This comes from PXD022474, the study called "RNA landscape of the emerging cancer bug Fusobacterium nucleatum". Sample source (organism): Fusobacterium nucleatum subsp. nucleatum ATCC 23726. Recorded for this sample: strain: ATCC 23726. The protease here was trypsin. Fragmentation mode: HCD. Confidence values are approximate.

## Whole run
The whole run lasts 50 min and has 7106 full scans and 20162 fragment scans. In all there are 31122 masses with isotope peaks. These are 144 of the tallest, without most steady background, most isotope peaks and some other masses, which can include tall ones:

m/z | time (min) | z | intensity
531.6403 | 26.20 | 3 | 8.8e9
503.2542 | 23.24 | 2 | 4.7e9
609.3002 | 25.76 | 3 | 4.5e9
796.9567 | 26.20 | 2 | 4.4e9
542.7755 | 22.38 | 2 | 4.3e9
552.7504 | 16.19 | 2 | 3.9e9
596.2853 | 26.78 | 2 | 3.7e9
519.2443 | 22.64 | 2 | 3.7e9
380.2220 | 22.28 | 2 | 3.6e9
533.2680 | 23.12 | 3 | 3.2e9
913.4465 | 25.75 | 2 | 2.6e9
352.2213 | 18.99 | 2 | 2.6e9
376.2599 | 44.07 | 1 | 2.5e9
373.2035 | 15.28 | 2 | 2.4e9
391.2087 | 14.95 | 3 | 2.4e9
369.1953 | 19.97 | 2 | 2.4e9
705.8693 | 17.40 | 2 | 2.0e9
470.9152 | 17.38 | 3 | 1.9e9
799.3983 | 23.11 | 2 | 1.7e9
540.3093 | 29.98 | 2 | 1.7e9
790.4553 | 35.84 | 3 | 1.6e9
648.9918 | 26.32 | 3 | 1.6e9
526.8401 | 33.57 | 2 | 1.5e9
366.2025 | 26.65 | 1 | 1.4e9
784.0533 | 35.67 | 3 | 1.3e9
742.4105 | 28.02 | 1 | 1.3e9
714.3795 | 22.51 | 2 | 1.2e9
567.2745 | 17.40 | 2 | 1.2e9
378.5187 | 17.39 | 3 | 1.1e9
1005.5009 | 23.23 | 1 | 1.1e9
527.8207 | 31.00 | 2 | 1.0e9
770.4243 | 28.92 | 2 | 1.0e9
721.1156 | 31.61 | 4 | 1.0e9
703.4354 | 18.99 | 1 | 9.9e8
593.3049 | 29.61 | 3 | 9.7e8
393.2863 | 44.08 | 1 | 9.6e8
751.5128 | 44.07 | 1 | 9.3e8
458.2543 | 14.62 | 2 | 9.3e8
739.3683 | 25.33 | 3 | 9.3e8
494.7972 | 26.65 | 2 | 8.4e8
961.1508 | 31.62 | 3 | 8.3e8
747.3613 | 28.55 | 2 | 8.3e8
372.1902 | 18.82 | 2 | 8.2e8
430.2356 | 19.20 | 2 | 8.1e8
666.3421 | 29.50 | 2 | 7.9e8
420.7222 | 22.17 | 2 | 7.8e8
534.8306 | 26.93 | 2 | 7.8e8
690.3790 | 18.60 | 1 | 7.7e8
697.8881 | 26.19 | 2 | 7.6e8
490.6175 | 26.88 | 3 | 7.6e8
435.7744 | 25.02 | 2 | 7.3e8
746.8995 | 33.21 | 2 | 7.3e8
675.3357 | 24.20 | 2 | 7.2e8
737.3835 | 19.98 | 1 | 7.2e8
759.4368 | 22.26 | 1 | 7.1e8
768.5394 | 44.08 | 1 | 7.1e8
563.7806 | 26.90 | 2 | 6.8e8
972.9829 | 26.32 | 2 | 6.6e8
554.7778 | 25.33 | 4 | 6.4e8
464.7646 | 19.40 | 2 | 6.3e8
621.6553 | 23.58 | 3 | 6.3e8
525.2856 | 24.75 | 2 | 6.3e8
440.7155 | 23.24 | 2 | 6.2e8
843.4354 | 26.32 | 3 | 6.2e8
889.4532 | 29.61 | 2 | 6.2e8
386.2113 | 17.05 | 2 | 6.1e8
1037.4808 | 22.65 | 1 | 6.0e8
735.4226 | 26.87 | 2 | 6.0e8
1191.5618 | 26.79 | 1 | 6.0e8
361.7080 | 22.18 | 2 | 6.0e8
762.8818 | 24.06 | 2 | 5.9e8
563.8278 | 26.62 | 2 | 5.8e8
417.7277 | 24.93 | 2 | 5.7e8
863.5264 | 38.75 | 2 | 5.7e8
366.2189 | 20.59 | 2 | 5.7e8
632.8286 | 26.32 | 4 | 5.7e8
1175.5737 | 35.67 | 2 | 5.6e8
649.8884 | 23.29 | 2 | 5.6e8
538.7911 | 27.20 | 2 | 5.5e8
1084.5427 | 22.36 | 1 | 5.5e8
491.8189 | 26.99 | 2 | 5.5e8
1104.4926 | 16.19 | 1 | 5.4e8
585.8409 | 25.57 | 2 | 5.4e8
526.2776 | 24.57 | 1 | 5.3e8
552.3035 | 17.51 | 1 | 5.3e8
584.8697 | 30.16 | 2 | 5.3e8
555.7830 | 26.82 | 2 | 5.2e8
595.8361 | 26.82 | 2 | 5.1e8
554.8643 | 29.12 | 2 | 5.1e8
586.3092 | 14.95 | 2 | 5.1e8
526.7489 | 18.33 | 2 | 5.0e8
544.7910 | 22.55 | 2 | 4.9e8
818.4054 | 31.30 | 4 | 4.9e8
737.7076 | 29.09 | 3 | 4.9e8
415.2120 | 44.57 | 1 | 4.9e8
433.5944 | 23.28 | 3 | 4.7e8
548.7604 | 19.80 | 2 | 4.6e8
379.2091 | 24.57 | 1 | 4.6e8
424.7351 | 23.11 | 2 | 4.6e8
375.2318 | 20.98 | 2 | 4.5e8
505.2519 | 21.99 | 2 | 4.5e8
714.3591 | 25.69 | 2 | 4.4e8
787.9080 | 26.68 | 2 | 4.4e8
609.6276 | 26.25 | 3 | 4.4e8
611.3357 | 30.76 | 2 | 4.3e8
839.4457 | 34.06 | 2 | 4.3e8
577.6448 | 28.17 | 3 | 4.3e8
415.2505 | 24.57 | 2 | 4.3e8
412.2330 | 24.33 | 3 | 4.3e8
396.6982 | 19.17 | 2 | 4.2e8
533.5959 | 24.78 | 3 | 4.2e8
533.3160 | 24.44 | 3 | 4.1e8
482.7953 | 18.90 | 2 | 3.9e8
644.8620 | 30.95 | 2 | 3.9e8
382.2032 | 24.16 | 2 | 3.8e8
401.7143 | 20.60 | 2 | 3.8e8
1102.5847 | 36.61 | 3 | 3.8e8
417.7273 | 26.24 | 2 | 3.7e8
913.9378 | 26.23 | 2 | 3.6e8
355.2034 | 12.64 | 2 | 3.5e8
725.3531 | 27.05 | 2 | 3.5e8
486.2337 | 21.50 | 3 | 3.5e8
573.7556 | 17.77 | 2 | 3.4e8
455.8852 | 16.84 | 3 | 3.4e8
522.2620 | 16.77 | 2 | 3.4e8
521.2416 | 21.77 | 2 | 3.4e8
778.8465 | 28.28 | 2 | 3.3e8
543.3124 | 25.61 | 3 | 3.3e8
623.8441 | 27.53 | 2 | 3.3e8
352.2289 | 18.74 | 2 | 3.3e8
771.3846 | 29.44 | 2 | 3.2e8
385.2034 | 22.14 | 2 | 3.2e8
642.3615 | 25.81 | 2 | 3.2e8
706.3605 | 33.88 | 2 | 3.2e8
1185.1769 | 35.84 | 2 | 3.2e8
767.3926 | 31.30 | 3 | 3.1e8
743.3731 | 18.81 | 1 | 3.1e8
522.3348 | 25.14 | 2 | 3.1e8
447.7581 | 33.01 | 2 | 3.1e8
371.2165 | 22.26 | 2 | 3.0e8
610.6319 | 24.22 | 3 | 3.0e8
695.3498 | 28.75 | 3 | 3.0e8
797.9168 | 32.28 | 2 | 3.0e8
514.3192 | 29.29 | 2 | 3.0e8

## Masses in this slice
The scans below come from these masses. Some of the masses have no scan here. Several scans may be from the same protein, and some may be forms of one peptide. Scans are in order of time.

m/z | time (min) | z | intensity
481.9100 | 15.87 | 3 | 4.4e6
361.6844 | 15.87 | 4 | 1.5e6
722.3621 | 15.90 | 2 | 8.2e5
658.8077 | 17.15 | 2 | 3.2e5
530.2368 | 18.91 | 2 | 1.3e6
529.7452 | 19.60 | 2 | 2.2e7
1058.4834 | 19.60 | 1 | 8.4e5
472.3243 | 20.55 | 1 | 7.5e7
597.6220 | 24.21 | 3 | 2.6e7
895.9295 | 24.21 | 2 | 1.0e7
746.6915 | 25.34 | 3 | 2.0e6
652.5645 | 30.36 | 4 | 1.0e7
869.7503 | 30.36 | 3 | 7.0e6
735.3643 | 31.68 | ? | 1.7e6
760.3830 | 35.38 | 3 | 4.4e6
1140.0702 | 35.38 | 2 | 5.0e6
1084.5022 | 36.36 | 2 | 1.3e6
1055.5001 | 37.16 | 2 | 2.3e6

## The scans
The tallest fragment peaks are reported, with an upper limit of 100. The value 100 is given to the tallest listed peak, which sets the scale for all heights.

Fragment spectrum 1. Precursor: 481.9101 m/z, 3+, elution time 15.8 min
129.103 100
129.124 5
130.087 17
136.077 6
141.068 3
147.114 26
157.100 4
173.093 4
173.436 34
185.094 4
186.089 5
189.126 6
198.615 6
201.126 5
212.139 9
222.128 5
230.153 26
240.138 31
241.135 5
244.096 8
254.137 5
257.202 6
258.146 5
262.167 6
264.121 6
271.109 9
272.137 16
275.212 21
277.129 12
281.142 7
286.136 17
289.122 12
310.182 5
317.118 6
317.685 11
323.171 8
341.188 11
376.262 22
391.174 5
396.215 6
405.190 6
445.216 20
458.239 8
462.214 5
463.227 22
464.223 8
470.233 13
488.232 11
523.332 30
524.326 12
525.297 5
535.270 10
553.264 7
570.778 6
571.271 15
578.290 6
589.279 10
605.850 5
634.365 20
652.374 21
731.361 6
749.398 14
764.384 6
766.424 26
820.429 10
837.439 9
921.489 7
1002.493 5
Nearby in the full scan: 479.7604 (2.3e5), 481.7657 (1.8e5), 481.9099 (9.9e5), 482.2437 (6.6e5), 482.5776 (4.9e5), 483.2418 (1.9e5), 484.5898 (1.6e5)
Fragment assignments:
mz,ion
147.114,y1+
275.212,y2+
376.262,y3+
523.332,y4+
262.167,y4++
652.374,y5+
766.424,y6+
837.439,y7+
258.146,b2+
405.190,b3+
129.103,y1-H2O+
130.087,y1-NH3+
257.202,y2-H2O+
634.365,y5-H2O+
317.685,y5-H2O++
749.398,y6-NH3+
820.429,y7-NH3+
921.489,y8-NH3+
240.138,b2-H2O+
341.188,b3-CH4SO+
488.232,b4-H2O+
589.279,b5-H2O+
230.153,a2+
Call: EKM(+15.99)TTANEFTKK (99%)
Protein: phosphoenolpyruvate--glycerone phosphotransferase (dhaK, D5RCT7)

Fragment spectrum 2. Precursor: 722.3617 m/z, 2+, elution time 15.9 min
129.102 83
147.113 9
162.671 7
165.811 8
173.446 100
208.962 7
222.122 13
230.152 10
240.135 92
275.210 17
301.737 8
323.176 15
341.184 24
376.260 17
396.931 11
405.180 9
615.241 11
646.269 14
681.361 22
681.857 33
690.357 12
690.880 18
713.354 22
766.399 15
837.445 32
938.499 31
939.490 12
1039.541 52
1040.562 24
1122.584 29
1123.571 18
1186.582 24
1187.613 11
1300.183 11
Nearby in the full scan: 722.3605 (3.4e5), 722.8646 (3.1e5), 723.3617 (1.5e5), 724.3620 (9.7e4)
The same neutral mass as scan 1, in a different charge state and at about the same time. Shared peaks include scan 1's b3+, y1+, y2+, y3+ and y7+.
Fragment assignments:
mz,ion
147.113,y1+
275.210,y2+
376.260,y3+
766.399,y6+
837.445,y7+
938.499,y8+
1039.541,y9+
1186.582,y10+
405.180,b3+
129.102,y1-H2O+
1122.584,y10-CH4SO+
240.135,b2-H2O+
341.184,b3-CH4SO+
230.152,a2+
713.354,precursor-H2O++
Call: EKM(+15.99)TTANEFTKK (99%)
Protein: phosphoenolpyruvate--glycerone phosphotransferase (dhaK, D5RCT7)

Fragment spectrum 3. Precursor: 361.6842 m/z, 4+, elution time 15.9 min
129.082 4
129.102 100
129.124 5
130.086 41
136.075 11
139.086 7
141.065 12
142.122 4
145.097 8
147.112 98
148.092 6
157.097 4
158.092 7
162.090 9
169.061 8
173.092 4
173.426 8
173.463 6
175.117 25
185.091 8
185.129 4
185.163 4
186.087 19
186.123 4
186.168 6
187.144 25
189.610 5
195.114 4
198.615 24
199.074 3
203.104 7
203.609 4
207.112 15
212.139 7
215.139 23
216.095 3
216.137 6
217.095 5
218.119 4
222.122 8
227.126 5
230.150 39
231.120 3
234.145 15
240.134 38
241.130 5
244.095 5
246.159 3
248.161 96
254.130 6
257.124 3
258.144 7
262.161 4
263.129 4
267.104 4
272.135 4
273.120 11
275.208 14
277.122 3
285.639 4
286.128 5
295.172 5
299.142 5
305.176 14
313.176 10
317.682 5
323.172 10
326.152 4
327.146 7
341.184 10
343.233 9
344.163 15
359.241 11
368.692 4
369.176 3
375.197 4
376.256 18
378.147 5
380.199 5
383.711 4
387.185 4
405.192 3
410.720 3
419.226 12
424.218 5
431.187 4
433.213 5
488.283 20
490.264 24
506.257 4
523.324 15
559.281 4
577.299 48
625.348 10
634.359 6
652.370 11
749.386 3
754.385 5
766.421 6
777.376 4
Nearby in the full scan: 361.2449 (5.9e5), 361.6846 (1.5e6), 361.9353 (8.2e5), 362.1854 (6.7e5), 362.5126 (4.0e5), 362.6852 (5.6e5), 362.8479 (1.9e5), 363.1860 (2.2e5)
The same neutral mass as scan 1, in a different charge state and at about the same time. Shared peaks include that scan's b2+, y1+, y2+, y3+, y4+, y4++, y5+ and y6+.
Fragment assignments:
mz,ion
147.112,y1+
275.208,y2+
376.256,y3+
523.324,y4+
262.161,y4++
652.370,y5+
766.421,y6+
383.711,y6++
419.226,y7++
258.144,b2+
433.213,b11+++
129.102,y1-H2O+
130.086,y1-NH3+
634.359,y5-H2O+
317.682,y5-H2O++
749.386,y6-NH3+
375.197,y6-NH3++
410.720,y7-NH3++
240.134,b2-H2O+
341.184,b3-CH4SO+
230.150,a2+
Call: EKM(+15.99)TTANEFTKK (99%)
Protein: phosphoenolpyruvate--glycerone phosphotransferase (dhaK, D5RCT7)

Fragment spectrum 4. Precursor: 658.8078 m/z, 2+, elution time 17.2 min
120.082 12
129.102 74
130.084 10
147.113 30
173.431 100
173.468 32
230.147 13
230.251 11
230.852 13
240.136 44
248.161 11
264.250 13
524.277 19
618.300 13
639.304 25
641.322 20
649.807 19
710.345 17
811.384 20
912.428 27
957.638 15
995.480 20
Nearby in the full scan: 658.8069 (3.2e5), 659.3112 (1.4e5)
Against scan 1, the neutral mass is about 127.11 Da lighter. Recurring here: scan 1's y1+. Shifted by that mass: that scan's y6+ to 639.304 (y5+ here), y7+ to 710.345 (y6+ here).
Fragment assignments:
mz,ion
147.113,y1+
248.161,y2+
524.277,y4+
639.304,y5+
710.345,y6+
811.384,y7+
912.428,y8+
129.102,y1-H2O+
130.084,y1-NH3+
240.136,b2-H2O+
230.147,a2+
649.807,precursor-H2O++
120.082,imm. F
Call: EKM(+15.99)TTAN(+0.98)EFTK (98%)
Protein: phosphoenolpyruvate--glycerone phosphotransferase (dhaK, D5RCT7)

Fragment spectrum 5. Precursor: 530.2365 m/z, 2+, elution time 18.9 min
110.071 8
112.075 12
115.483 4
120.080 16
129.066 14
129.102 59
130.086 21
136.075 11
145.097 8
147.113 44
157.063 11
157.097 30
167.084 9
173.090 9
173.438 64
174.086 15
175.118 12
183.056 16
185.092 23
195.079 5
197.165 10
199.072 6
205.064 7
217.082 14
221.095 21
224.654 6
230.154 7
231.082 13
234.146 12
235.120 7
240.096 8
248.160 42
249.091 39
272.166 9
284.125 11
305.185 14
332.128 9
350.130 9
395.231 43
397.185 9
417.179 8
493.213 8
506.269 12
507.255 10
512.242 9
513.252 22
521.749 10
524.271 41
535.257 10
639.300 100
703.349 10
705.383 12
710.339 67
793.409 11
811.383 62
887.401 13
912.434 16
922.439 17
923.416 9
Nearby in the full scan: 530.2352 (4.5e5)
Compared with scan 4, this peptide measures about 257.14 Da lighter. The peaks in common include scan 4's y1+, y2+, y4+, y5+, y6+, y7+ and y8+.
Fragment assignments:
mz,ion
147.113,y1+
248.160,y2+
395.231,y3+
524.271,y4+
639.300,y5+
710.339,y6+
811.383,y7+
912.434,y8+
249.091,b2+
129.102,y1-H2O+
130.086,y1-NH3+
230.154,y2-H2O+
506.269,y4-H2O+
397.185,y7-H2O++
185.092,b2-CH4SO+
231.082,b2-H2O+
332.128,b3-H2O+
221.095,a2+
120.080,imm. F
Call: M(+15.99)TTAN(+0.98)EFTK (99%)
Protein: phosphoenolpyruvate--glycerone phosphotransferase (dhaK, D5RCT7)

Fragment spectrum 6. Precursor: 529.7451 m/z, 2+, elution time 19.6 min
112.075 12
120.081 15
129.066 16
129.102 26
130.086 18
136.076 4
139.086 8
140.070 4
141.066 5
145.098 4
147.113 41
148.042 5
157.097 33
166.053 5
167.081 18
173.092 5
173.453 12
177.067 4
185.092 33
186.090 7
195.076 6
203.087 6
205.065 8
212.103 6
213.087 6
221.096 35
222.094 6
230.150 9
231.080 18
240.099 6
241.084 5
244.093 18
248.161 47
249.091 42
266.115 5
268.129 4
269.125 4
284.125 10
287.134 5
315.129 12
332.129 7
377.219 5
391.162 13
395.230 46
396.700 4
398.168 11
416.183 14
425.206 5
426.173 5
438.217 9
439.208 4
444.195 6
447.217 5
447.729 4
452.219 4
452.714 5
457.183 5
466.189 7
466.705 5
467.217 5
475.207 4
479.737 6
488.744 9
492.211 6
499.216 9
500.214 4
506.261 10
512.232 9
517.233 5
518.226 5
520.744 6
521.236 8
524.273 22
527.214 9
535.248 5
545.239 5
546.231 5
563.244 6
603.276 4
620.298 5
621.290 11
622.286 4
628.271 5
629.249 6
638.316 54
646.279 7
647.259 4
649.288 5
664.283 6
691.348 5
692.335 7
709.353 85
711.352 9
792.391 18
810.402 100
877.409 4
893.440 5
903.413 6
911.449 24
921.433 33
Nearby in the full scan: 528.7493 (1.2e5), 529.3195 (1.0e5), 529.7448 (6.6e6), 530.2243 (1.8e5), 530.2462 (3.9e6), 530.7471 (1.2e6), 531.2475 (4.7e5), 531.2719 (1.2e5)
Against scan 5, this peptide measures about 0.98 Da lighter. The peaks in common include that scan's b2+, y1+, y2+, y3+ and y4+. Moved by the same mass: scan 5's y5+ to 638.316, y6+ to 709.353, y7+ to 810.402, y8+ to 911.449.
Fragment assignments:
mz,ion
147.113,y1+
248.161,y2+
395.230,y3+
524.273,y4+
638.316,y5+
709.353,y6+
810.402,y7+
911.449,y8+
249.091,b2+
129.102,y1-H2O+
130.086,y1-NH3+
230.150,y2-H2O+
377.219,y3-H2O+
506.261,y4-H2O+
621.290,y5-NH3+
691.348,y6-H2O+
792.391,y7-H2O+
396.700,y7-H2O++
893.440,y8-H2O+
185.092,b2-CH4SO+
231.080,b2-H2O+
332.129,b3-H2O+
221.096,a2+
520.744,precursor-H2O++
521.236,precursor-NH3++
145.098,internal-TA-CO
173.092,internal-TA
244.093,internal-NE
269.125,internal-TAN-H2O
287.134,internal-TAN
315.129,internal-ANE
391.162,internal-NEF
492.211,internal-NEFT
120.081,imm. F
Call: M(+15.99)TTANEFTK (99%)
Protein: phosphoenolpyruvate--glycerone phosphotransferase (dhaK, D5RCT7)

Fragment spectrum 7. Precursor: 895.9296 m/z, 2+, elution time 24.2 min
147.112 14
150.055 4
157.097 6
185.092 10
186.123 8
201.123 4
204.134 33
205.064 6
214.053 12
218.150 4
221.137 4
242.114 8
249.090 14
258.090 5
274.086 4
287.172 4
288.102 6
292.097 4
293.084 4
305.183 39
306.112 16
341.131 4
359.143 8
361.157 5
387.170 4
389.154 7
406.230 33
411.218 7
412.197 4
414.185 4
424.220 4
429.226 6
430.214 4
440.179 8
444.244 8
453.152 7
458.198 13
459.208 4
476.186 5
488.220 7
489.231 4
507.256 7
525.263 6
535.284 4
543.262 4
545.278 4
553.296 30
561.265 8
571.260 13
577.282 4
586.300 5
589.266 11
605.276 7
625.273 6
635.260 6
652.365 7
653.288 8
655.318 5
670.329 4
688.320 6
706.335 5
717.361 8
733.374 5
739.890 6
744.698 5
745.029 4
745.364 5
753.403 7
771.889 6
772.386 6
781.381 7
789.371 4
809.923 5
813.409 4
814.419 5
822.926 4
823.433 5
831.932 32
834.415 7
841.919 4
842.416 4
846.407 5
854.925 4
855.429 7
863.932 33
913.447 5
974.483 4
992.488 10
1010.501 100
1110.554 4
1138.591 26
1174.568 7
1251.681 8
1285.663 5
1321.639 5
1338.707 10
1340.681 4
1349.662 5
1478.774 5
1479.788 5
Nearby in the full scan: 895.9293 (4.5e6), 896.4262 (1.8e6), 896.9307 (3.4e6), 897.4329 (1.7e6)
Fragment assignments:
mz,ion
147.112,y1+
204.134,y2+
305.183,y3+
406.230,y4+
553.296,y5+
652.365,y6+
753.403,y7+
913.447,y8+
1010.501,y9+
1138.591,y10+
1251.681,y11+
1338.707,y12+
771.889,y14++
249.090,b2+
306.112,b3+
453.152,b4+
186.123,y2-H2O+
287.172,y3-H2O+
535.284,y5-H2O+
992.488,y9-H2O+
1478.774,y14-CH4SO+
739.890,y14-CH4SO++
185.092,b2-CH4SO+
242.114,b3-CH4SO+
288.102,b3-H2O+
589.266,b6-CH4SO+
635.260,b6-H2O+
717.361,b7-CH4SO+
863.932,precursor-CH4SO++
201.123,internal-SL
205.064,internal-M(+15.99)G
258.090,internal-PC(+57.02)
274.086,internal-GM(+15.99)S-H2O
292.097,internal-GM(+15.99)S
605.276,internal-PC(+57.02)TVF
772.386,y14++ 13C
1479.788,y14-CH4SO+ 13C
Call: TM(+15.99)GM(+15.99)SLKPC(+57.02)TVFTTGK (99%)
Protein: phosphoenolpyruvate--glycerone phosphotransferase (dhaK, D5RCT7)

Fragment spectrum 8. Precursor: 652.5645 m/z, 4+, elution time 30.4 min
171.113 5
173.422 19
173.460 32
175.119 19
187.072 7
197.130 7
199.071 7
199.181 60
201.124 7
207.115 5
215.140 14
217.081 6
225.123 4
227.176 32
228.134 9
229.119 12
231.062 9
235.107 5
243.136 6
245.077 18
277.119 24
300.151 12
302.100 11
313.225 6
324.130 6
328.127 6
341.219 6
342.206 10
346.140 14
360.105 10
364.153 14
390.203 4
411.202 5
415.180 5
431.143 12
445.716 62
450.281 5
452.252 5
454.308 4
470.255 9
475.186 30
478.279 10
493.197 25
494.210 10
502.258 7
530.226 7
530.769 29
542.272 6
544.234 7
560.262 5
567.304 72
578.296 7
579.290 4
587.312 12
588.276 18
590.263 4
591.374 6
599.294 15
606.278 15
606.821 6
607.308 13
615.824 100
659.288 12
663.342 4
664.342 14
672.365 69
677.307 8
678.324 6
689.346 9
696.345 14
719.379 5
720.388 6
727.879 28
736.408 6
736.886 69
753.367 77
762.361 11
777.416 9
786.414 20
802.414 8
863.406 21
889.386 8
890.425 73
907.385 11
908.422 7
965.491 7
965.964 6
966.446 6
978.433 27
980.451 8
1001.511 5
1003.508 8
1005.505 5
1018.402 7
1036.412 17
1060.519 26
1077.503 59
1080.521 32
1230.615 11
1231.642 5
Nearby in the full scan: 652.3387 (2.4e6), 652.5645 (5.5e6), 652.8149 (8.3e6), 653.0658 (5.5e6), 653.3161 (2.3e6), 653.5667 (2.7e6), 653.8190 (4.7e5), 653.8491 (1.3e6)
Fragment assignments:
mz,ion
175.119,y1+
207.115,y3++
470.255,y4+
567.304,y5+
696.345,y6+
753.367,y7+
890.425,y8+
445.716,y8++
1003.508,y9+
502.258,y9++
1060.519,y10+
530.769,y10++
587.312,y11++
1230.615,y12+
615.824,y12++
672.365,y13++
736.886,y14++
786.414,y15++
965.964,y18++
217.081,b2+
364.153,b3+
493.197,b4+
606.278,b5+
677.307,b6+
907.385,b8+
1036.412,b9+
678.324,y6-H2O+
578.296,y11-H2O++
606.821,y12-H2O++
607.308,y12-NH3++
727.879,y14-H2O++
777.416,y15-H2O++
199.071,b2-H2O+
346.140,b3-H2O+
475.186,b4-H2O+
588.276,b5-H2O+
1018.402,b9-H2O+
171.113,internal-IG
187.072,internal-AD
201.124,internal-EV-CO
215.140,internal-EI-CO
225.123,internal-EI-H2O
228.134,internal-GLG
229.119,internal-EV
231.062,internal-DD
235.107,internal-SF
243.136,internal-EI
245.077,internal-DE
277.119,internal-FE
302.100,internal-ADD
324.130,internal-HGE
341.219,internal-IGLG
342.206,internal-VEI
360.105,internal-DDE
390.203,internal-FEI
415.180,internal-IADD
431.143,internal-ADDE
Call: ESFEIADDEVEIGLGIHGEPGTHR (99%)
Protein: phosphoenolpyruvate--glycerone phosphotransferase (dhaK, D5RCT7)
Likely also present: IIVDTYGGYFR, charge 2, m/z 652.34; its peaks: b2+ 227.176, y4+ 542.272, y5+ 599.294, y6+ 762.361, y7+ 863.406, y8+ 978.433, y9+ 1077.503

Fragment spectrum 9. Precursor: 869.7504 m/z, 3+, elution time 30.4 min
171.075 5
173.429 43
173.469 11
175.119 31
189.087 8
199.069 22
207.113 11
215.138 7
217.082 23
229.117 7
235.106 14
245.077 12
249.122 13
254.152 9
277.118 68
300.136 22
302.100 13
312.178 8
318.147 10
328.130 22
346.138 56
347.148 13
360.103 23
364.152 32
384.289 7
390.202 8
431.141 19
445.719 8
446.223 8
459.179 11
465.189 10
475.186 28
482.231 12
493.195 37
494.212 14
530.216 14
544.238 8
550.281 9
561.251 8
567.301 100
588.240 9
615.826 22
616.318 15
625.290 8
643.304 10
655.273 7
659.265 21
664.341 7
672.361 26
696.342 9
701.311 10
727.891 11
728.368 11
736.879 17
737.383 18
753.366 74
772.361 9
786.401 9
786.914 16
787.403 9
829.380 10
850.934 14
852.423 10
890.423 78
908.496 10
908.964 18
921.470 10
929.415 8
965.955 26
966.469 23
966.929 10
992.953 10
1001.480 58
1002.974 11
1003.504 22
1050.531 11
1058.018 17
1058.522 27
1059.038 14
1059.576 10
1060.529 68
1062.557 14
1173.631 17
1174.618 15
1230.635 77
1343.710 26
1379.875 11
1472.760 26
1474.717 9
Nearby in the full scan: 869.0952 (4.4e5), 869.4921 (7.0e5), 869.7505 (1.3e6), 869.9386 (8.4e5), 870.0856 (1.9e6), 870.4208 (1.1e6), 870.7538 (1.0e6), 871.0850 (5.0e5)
Same neutral mass as scan 8, at another charge and at about the same time. Shared peaks include that scan's y8++, y9+, y10+, y12+, y12++, y13++, y14++ and y18++.
Fragment assignments:
mz,ion
175.119,y1+
312.178,y2+
207.113,y3++
567.301,y5+
696.342,y6+
753.366,y7+
890.423,y8+
445.719,y8++
1003.504,y9+
1060.529,y10+
1173.631,y11+
1230.635,y12+
615.826,y12++
1343.710,y13+
672.361,y13++
1472.760,y14+
736.879,y14++
850.934,y16++
965.955,y18++
1001.480,y19++
1058.018,y20++
217.082,b2+
364.152,b3+
493.195,b4+
550.281,y5-NH3+
727.891,y14-H2O++
728.368,y14-NH3++
992.953,y19-NH3++
199.069,b2-H2O+
346.138,b3-H2O+
475.186,b4-H2O+
189.087,a2+
229.117,internal-EV
235.106,internal-SF
245.077,internal-DE
249.122,internal-FE-CO
277.118,internal-FE
302.100,internal-ADD
360.103,internal-DDE
390.202,internal-FEI
431.141,internal-ADDE
446.223,y8++ 13C
737.383,y14++ 13C
1058.522,y20++ 13C
Call: ESFEIADDEVEIGLGIHGEPGTHR (99%)
Protein: phosphoenolpyruvate--glycerone phosphotransferase (dhaK, D5RCT7)

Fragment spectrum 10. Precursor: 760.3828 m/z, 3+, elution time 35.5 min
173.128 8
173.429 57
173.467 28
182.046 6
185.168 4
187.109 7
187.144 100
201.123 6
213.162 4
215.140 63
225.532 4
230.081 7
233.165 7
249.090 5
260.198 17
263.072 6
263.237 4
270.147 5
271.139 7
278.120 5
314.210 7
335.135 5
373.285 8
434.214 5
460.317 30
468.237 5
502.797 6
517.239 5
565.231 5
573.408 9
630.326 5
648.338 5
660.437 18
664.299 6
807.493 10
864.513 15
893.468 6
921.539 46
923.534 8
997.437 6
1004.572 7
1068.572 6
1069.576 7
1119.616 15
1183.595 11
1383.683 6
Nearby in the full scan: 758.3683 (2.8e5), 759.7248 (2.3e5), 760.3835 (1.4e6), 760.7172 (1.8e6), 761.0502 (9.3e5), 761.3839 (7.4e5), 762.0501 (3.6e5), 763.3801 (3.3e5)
Fragment assignments:
mz,ion
260.198,y2+
373.285,y3+
187.144,y3++
460.317,y4+
573.408,y5+
660.437,y6+
807.493,y7+
864.513,y8+
921.539,y9+
1068.572,y10+
1183.595,y11+
215.140,b2+
314.210,b3+
648.338,b6+
468.237,b5-NH3+
630.326,b6-H2O+
173.128,internal-SL-CO
201.123,internal-SL
213.162,internal-LV
249.090,internal-M(+15.99)T
263.072,internal-DM(+15.99)
271.139,internal-VGN
335.135,internal-GNY
1069.576,y10+ 13C
Call: TLVGNYM(+15.99)TSLDM(+15.99)GGFSISLLK (99%)
Protein: phosphoenolpyruvate--glycerone phosphotransferase (dhaK, D5RCT7)

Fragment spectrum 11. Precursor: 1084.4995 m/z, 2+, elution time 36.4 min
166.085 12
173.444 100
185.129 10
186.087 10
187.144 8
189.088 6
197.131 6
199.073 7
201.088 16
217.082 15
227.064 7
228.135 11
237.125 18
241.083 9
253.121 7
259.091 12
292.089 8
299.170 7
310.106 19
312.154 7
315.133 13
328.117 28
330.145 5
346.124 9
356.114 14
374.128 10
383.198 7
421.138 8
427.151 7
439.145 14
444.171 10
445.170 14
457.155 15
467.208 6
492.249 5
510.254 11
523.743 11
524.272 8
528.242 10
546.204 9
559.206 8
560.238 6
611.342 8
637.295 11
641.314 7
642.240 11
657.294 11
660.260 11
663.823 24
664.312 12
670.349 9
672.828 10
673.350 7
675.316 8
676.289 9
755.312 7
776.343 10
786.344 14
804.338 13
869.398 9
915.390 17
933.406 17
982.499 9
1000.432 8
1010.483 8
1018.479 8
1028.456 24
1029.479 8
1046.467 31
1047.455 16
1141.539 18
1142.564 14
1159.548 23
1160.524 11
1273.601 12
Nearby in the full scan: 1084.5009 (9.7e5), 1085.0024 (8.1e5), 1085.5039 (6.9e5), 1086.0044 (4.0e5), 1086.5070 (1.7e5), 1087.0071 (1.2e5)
Fragment assignments:
mz,ion
166.085,y1+
237.125,y2+
804.338,b6+
1046.467,b8+
1159.548,b9+
1273.601,b10+
637.295,b10++
672.828,b11++
253.121,b2-H2O+
510.254,b4-H2O+
657.294,b5-H2O+
786.344,b6-H2O+
915.390,b7-H2O+
1028.456,b8-H2O+
1141.539,b9-H2O+
663.823,b11-H2O++
664.312,b11-NH3++
776.343,a6+
299.170,internal-LNA
346.124,internal-EDT
444.171,internal-NAEE
Call: (+42.01)-LDKEM(+15.99)EELLNAEEDTIAF (35%) / something unlisted (65%)
Protein: phosphoenolpyruvate--glycerone phosphotransferase (dhaK, D5RCT7), if the peptide is right

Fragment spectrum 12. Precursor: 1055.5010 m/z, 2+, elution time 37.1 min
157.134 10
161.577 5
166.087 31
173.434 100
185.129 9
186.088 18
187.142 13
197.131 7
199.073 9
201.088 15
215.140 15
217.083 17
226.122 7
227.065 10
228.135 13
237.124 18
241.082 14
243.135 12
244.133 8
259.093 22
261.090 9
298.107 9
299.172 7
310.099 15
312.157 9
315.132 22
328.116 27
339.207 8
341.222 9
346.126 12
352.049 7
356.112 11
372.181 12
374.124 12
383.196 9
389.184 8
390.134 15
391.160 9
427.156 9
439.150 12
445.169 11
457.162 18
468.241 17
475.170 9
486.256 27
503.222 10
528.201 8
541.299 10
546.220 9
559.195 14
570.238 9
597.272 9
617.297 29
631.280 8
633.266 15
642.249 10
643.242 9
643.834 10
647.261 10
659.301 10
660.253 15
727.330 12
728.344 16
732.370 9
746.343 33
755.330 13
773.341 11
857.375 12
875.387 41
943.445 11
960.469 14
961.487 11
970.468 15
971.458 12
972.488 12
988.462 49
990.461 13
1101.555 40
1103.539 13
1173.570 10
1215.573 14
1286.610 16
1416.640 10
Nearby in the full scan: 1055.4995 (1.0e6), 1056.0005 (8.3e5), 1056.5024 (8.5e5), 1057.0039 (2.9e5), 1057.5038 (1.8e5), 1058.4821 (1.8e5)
Fragment assignments:
mz,ion
166.087,y1+
237.124,y2+
486.256,b4+
617.297,b5+
746.343,b6+
875.387,b7+
988.462,b8+
1101.555,b9+
1215.573,b10+
1286.610,b11+
990.461,y17-NH3++
339.207,b3-H2O+
468.241,b4-H2O+
857.375,b7-H2O+
970.468,b8-H2O+
971.458,b8-NH3+
960.469,a8+
299.172,internal-LNA
315.132,internal-NAE
328.116,internal-EDT-H2O
341.222,internal-LLN
346.126,internal-EDT
389.184,internal-KEM
390.134,internal-EME
475.170,internal-EEDT
Call: LDKEMEELLNAEEDTIAF (99%)
Protein: phosphoenolpyruvate--glycerone phosphotransferase (dhaK, D5RCT7)

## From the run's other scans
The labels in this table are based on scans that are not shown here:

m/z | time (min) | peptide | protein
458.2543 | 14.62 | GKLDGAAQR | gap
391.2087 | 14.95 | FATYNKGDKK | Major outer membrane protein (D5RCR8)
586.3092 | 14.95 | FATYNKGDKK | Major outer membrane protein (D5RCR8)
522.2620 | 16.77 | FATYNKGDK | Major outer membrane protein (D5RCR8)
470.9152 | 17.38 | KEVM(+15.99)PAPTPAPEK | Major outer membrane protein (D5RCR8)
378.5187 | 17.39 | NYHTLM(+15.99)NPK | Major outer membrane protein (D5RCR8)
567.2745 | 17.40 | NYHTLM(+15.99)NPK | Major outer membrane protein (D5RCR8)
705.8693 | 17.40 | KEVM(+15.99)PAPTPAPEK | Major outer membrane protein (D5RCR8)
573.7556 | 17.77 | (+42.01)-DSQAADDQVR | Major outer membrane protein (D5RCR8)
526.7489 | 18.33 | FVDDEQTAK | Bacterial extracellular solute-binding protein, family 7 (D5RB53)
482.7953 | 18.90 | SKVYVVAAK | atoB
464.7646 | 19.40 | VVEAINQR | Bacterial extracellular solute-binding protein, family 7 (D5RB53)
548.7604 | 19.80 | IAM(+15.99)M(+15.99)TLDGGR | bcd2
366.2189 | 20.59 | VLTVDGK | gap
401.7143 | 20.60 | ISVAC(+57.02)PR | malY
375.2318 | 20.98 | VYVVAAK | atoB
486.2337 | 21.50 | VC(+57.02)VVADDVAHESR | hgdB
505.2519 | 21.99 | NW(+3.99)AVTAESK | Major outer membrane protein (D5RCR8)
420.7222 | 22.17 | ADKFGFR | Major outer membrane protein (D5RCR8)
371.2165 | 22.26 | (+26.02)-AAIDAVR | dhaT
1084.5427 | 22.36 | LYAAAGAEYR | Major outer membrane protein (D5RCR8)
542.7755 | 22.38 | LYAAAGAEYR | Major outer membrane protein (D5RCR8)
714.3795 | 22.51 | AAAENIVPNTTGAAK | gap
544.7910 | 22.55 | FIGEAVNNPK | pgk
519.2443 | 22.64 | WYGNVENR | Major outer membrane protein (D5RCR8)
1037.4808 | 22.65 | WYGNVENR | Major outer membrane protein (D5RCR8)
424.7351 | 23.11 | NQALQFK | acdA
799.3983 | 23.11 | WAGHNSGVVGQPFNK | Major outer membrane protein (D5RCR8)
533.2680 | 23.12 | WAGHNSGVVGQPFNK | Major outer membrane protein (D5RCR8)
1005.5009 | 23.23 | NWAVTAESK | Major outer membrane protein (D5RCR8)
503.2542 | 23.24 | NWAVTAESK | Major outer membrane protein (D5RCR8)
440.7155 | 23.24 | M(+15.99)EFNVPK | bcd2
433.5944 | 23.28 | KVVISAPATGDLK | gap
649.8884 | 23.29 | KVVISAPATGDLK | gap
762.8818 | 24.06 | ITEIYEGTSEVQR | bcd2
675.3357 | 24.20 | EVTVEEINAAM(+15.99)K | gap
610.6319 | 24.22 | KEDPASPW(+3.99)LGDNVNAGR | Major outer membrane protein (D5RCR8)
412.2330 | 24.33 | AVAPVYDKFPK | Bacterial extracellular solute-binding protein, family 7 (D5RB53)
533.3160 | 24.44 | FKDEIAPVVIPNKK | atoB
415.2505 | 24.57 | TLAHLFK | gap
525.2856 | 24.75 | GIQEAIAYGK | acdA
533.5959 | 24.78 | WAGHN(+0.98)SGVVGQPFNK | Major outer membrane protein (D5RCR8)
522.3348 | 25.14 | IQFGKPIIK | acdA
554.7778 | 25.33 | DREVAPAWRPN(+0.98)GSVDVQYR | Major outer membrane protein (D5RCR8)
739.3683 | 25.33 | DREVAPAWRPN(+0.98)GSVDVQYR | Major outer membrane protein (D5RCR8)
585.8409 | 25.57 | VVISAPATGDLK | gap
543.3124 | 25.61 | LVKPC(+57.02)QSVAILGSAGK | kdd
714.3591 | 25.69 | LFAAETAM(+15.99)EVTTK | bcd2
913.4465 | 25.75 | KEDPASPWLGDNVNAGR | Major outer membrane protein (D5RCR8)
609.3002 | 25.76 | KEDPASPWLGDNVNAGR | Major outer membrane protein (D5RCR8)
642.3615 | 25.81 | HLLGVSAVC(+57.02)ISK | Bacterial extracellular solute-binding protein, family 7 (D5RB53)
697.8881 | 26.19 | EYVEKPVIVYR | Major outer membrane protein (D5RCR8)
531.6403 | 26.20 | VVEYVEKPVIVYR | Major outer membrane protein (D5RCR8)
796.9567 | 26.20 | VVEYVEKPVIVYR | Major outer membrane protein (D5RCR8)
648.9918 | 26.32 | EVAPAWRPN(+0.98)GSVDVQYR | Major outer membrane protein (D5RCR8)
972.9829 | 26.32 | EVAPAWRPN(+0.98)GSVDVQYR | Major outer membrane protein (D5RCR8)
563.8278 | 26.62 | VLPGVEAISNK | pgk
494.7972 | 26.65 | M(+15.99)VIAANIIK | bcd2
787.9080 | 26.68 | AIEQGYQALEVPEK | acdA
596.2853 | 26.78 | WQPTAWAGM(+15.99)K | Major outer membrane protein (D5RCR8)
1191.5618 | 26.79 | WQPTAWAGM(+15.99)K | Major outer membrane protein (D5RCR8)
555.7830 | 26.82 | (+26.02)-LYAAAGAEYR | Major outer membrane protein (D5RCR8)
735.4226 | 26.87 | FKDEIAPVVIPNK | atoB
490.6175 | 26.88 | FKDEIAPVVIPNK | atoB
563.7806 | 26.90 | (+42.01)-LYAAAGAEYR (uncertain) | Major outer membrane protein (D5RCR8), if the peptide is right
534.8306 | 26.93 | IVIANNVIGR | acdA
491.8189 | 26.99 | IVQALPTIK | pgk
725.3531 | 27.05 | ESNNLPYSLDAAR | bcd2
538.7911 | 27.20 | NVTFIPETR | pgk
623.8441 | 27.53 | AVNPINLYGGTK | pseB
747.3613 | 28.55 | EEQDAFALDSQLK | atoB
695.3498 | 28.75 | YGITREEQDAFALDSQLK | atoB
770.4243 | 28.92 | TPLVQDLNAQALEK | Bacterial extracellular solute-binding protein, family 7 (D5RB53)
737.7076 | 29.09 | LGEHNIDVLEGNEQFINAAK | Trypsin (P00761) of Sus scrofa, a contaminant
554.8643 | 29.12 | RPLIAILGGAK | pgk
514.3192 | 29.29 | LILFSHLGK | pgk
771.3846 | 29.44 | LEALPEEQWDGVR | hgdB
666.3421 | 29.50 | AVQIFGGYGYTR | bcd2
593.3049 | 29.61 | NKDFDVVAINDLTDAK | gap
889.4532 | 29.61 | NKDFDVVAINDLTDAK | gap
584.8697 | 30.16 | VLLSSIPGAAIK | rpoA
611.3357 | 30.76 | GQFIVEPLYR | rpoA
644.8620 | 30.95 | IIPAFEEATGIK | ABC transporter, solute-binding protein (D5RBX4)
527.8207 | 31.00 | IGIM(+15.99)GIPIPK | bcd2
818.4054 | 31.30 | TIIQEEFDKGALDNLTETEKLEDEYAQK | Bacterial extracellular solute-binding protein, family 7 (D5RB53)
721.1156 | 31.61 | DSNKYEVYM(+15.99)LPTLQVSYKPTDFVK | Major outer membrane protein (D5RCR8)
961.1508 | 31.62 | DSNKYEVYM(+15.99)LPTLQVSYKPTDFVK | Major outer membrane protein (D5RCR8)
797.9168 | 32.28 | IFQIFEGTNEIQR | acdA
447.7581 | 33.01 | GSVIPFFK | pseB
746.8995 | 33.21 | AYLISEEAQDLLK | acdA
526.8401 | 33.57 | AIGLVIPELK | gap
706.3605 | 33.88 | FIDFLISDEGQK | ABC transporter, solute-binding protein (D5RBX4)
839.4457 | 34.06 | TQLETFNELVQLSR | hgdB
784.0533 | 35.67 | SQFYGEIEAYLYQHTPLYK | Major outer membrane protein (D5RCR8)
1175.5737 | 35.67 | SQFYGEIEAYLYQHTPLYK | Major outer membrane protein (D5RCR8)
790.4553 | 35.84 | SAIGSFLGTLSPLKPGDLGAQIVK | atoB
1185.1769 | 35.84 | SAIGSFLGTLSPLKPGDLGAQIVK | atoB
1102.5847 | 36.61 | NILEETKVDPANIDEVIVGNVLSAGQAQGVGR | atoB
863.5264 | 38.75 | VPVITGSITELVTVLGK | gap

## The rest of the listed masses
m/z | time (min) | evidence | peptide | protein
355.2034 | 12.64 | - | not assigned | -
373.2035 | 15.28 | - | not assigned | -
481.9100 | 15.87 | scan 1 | EKM(+15.99)TTANEFTKK | dhaK
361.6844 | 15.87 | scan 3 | EKM(+15.99)TTANEFTKK | dhaK
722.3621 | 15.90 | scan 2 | EKM(+15.99)TTANEFTKK | dhaK
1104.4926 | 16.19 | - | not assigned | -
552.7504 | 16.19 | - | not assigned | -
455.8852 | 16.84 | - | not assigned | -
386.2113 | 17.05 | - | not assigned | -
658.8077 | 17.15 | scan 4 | EKM(+15.99)TTAN(+0.98)EFTK | dhaK
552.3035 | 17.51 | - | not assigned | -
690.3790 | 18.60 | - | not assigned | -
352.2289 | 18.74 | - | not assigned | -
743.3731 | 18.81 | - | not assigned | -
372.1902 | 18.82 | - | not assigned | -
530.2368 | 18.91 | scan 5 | M(+15.99)TTAN(+0.98)EFTK | dhaK
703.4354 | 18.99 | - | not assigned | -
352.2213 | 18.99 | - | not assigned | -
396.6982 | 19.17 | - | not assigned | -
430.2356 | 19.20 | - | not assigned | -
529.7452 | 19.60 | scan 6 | M(+15.99)TTANEFTK | dhaK
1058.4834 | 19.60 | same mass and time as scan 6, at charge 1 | M(+15.99)TTANEFTK | dhaK
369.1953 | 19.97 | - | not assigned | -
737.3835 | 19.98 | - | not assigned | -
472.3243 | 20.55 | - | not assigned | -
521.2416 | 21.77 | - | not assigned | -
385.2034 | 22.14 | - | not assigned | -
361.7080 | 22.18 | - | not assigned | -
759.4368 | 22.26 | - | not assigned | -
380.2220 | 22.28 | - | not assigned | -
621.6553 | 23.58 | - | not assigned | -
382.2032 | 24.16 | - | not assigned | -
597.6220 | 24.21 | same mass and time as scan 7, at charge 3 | TM(+15.99)GM(+15.99)SLKPC(+57.02)TVFTTGK | dhaK
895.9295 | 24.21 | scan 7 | TM(+15.99)GM(+15.99)SLKPC(+57.02)TVFTTGK | dhaK
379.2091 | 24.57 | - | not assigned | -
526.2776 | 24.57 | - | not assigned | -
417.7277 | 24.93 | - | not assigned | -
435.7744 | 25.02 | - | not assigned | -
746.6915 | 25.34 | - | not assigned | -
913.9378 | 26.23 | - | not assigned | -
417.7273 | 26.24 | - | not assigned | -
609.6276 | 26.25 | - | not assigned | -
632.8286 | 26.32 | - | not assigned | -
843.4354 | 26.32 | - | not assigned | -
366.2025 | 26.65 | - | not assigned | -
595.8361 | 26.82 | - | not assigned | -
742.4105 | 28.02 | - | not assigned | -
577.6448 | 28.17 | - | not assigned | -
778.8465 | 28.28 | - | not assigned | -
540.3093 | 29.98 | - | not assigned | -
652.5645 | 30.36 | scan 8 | ESFEIADDEVEIGLGIHGEPGTHR | dhaK
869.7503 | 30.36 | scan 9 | ESFEIADDEVEIGLGIHGEPGTHR | dhaK
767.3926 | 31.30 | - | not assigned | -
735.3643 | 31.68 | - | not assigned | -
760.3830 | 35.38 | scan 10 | TLVGNYM(+15.99)TSLDM(+15.99)GGFSISLLK | dhaK
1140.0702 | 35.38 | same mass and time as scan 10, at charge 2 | TLVGNYM(+15.99)TSLDM(+15.99)GGFSISLLK | dhaK
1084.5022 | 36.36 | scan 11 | (+42.01)-LDKEM(+15.99)EELLNAEEDTIAF (only a guess) | dhaK, if the peptide is right
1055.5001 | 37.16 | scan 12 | LDKEMEELLNAEEDTIAF | dhaK
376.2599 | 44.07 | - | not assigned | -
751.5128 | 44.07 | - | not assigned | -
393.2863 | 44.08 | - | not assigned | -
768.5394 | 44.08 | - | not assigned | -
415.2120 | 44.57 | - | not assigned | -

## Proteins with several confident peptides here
- Scans 1, 2, 3, 4, 5, 6, 7, 8, 9, 10 and 12: 7 peptides of phosphoenolpyruvate--glycerone phosphotransferase (dhaK, D5RCT7). These scans cover residues 186-237 and 290-328 of its 328 residues. Scan 11 may belong here too.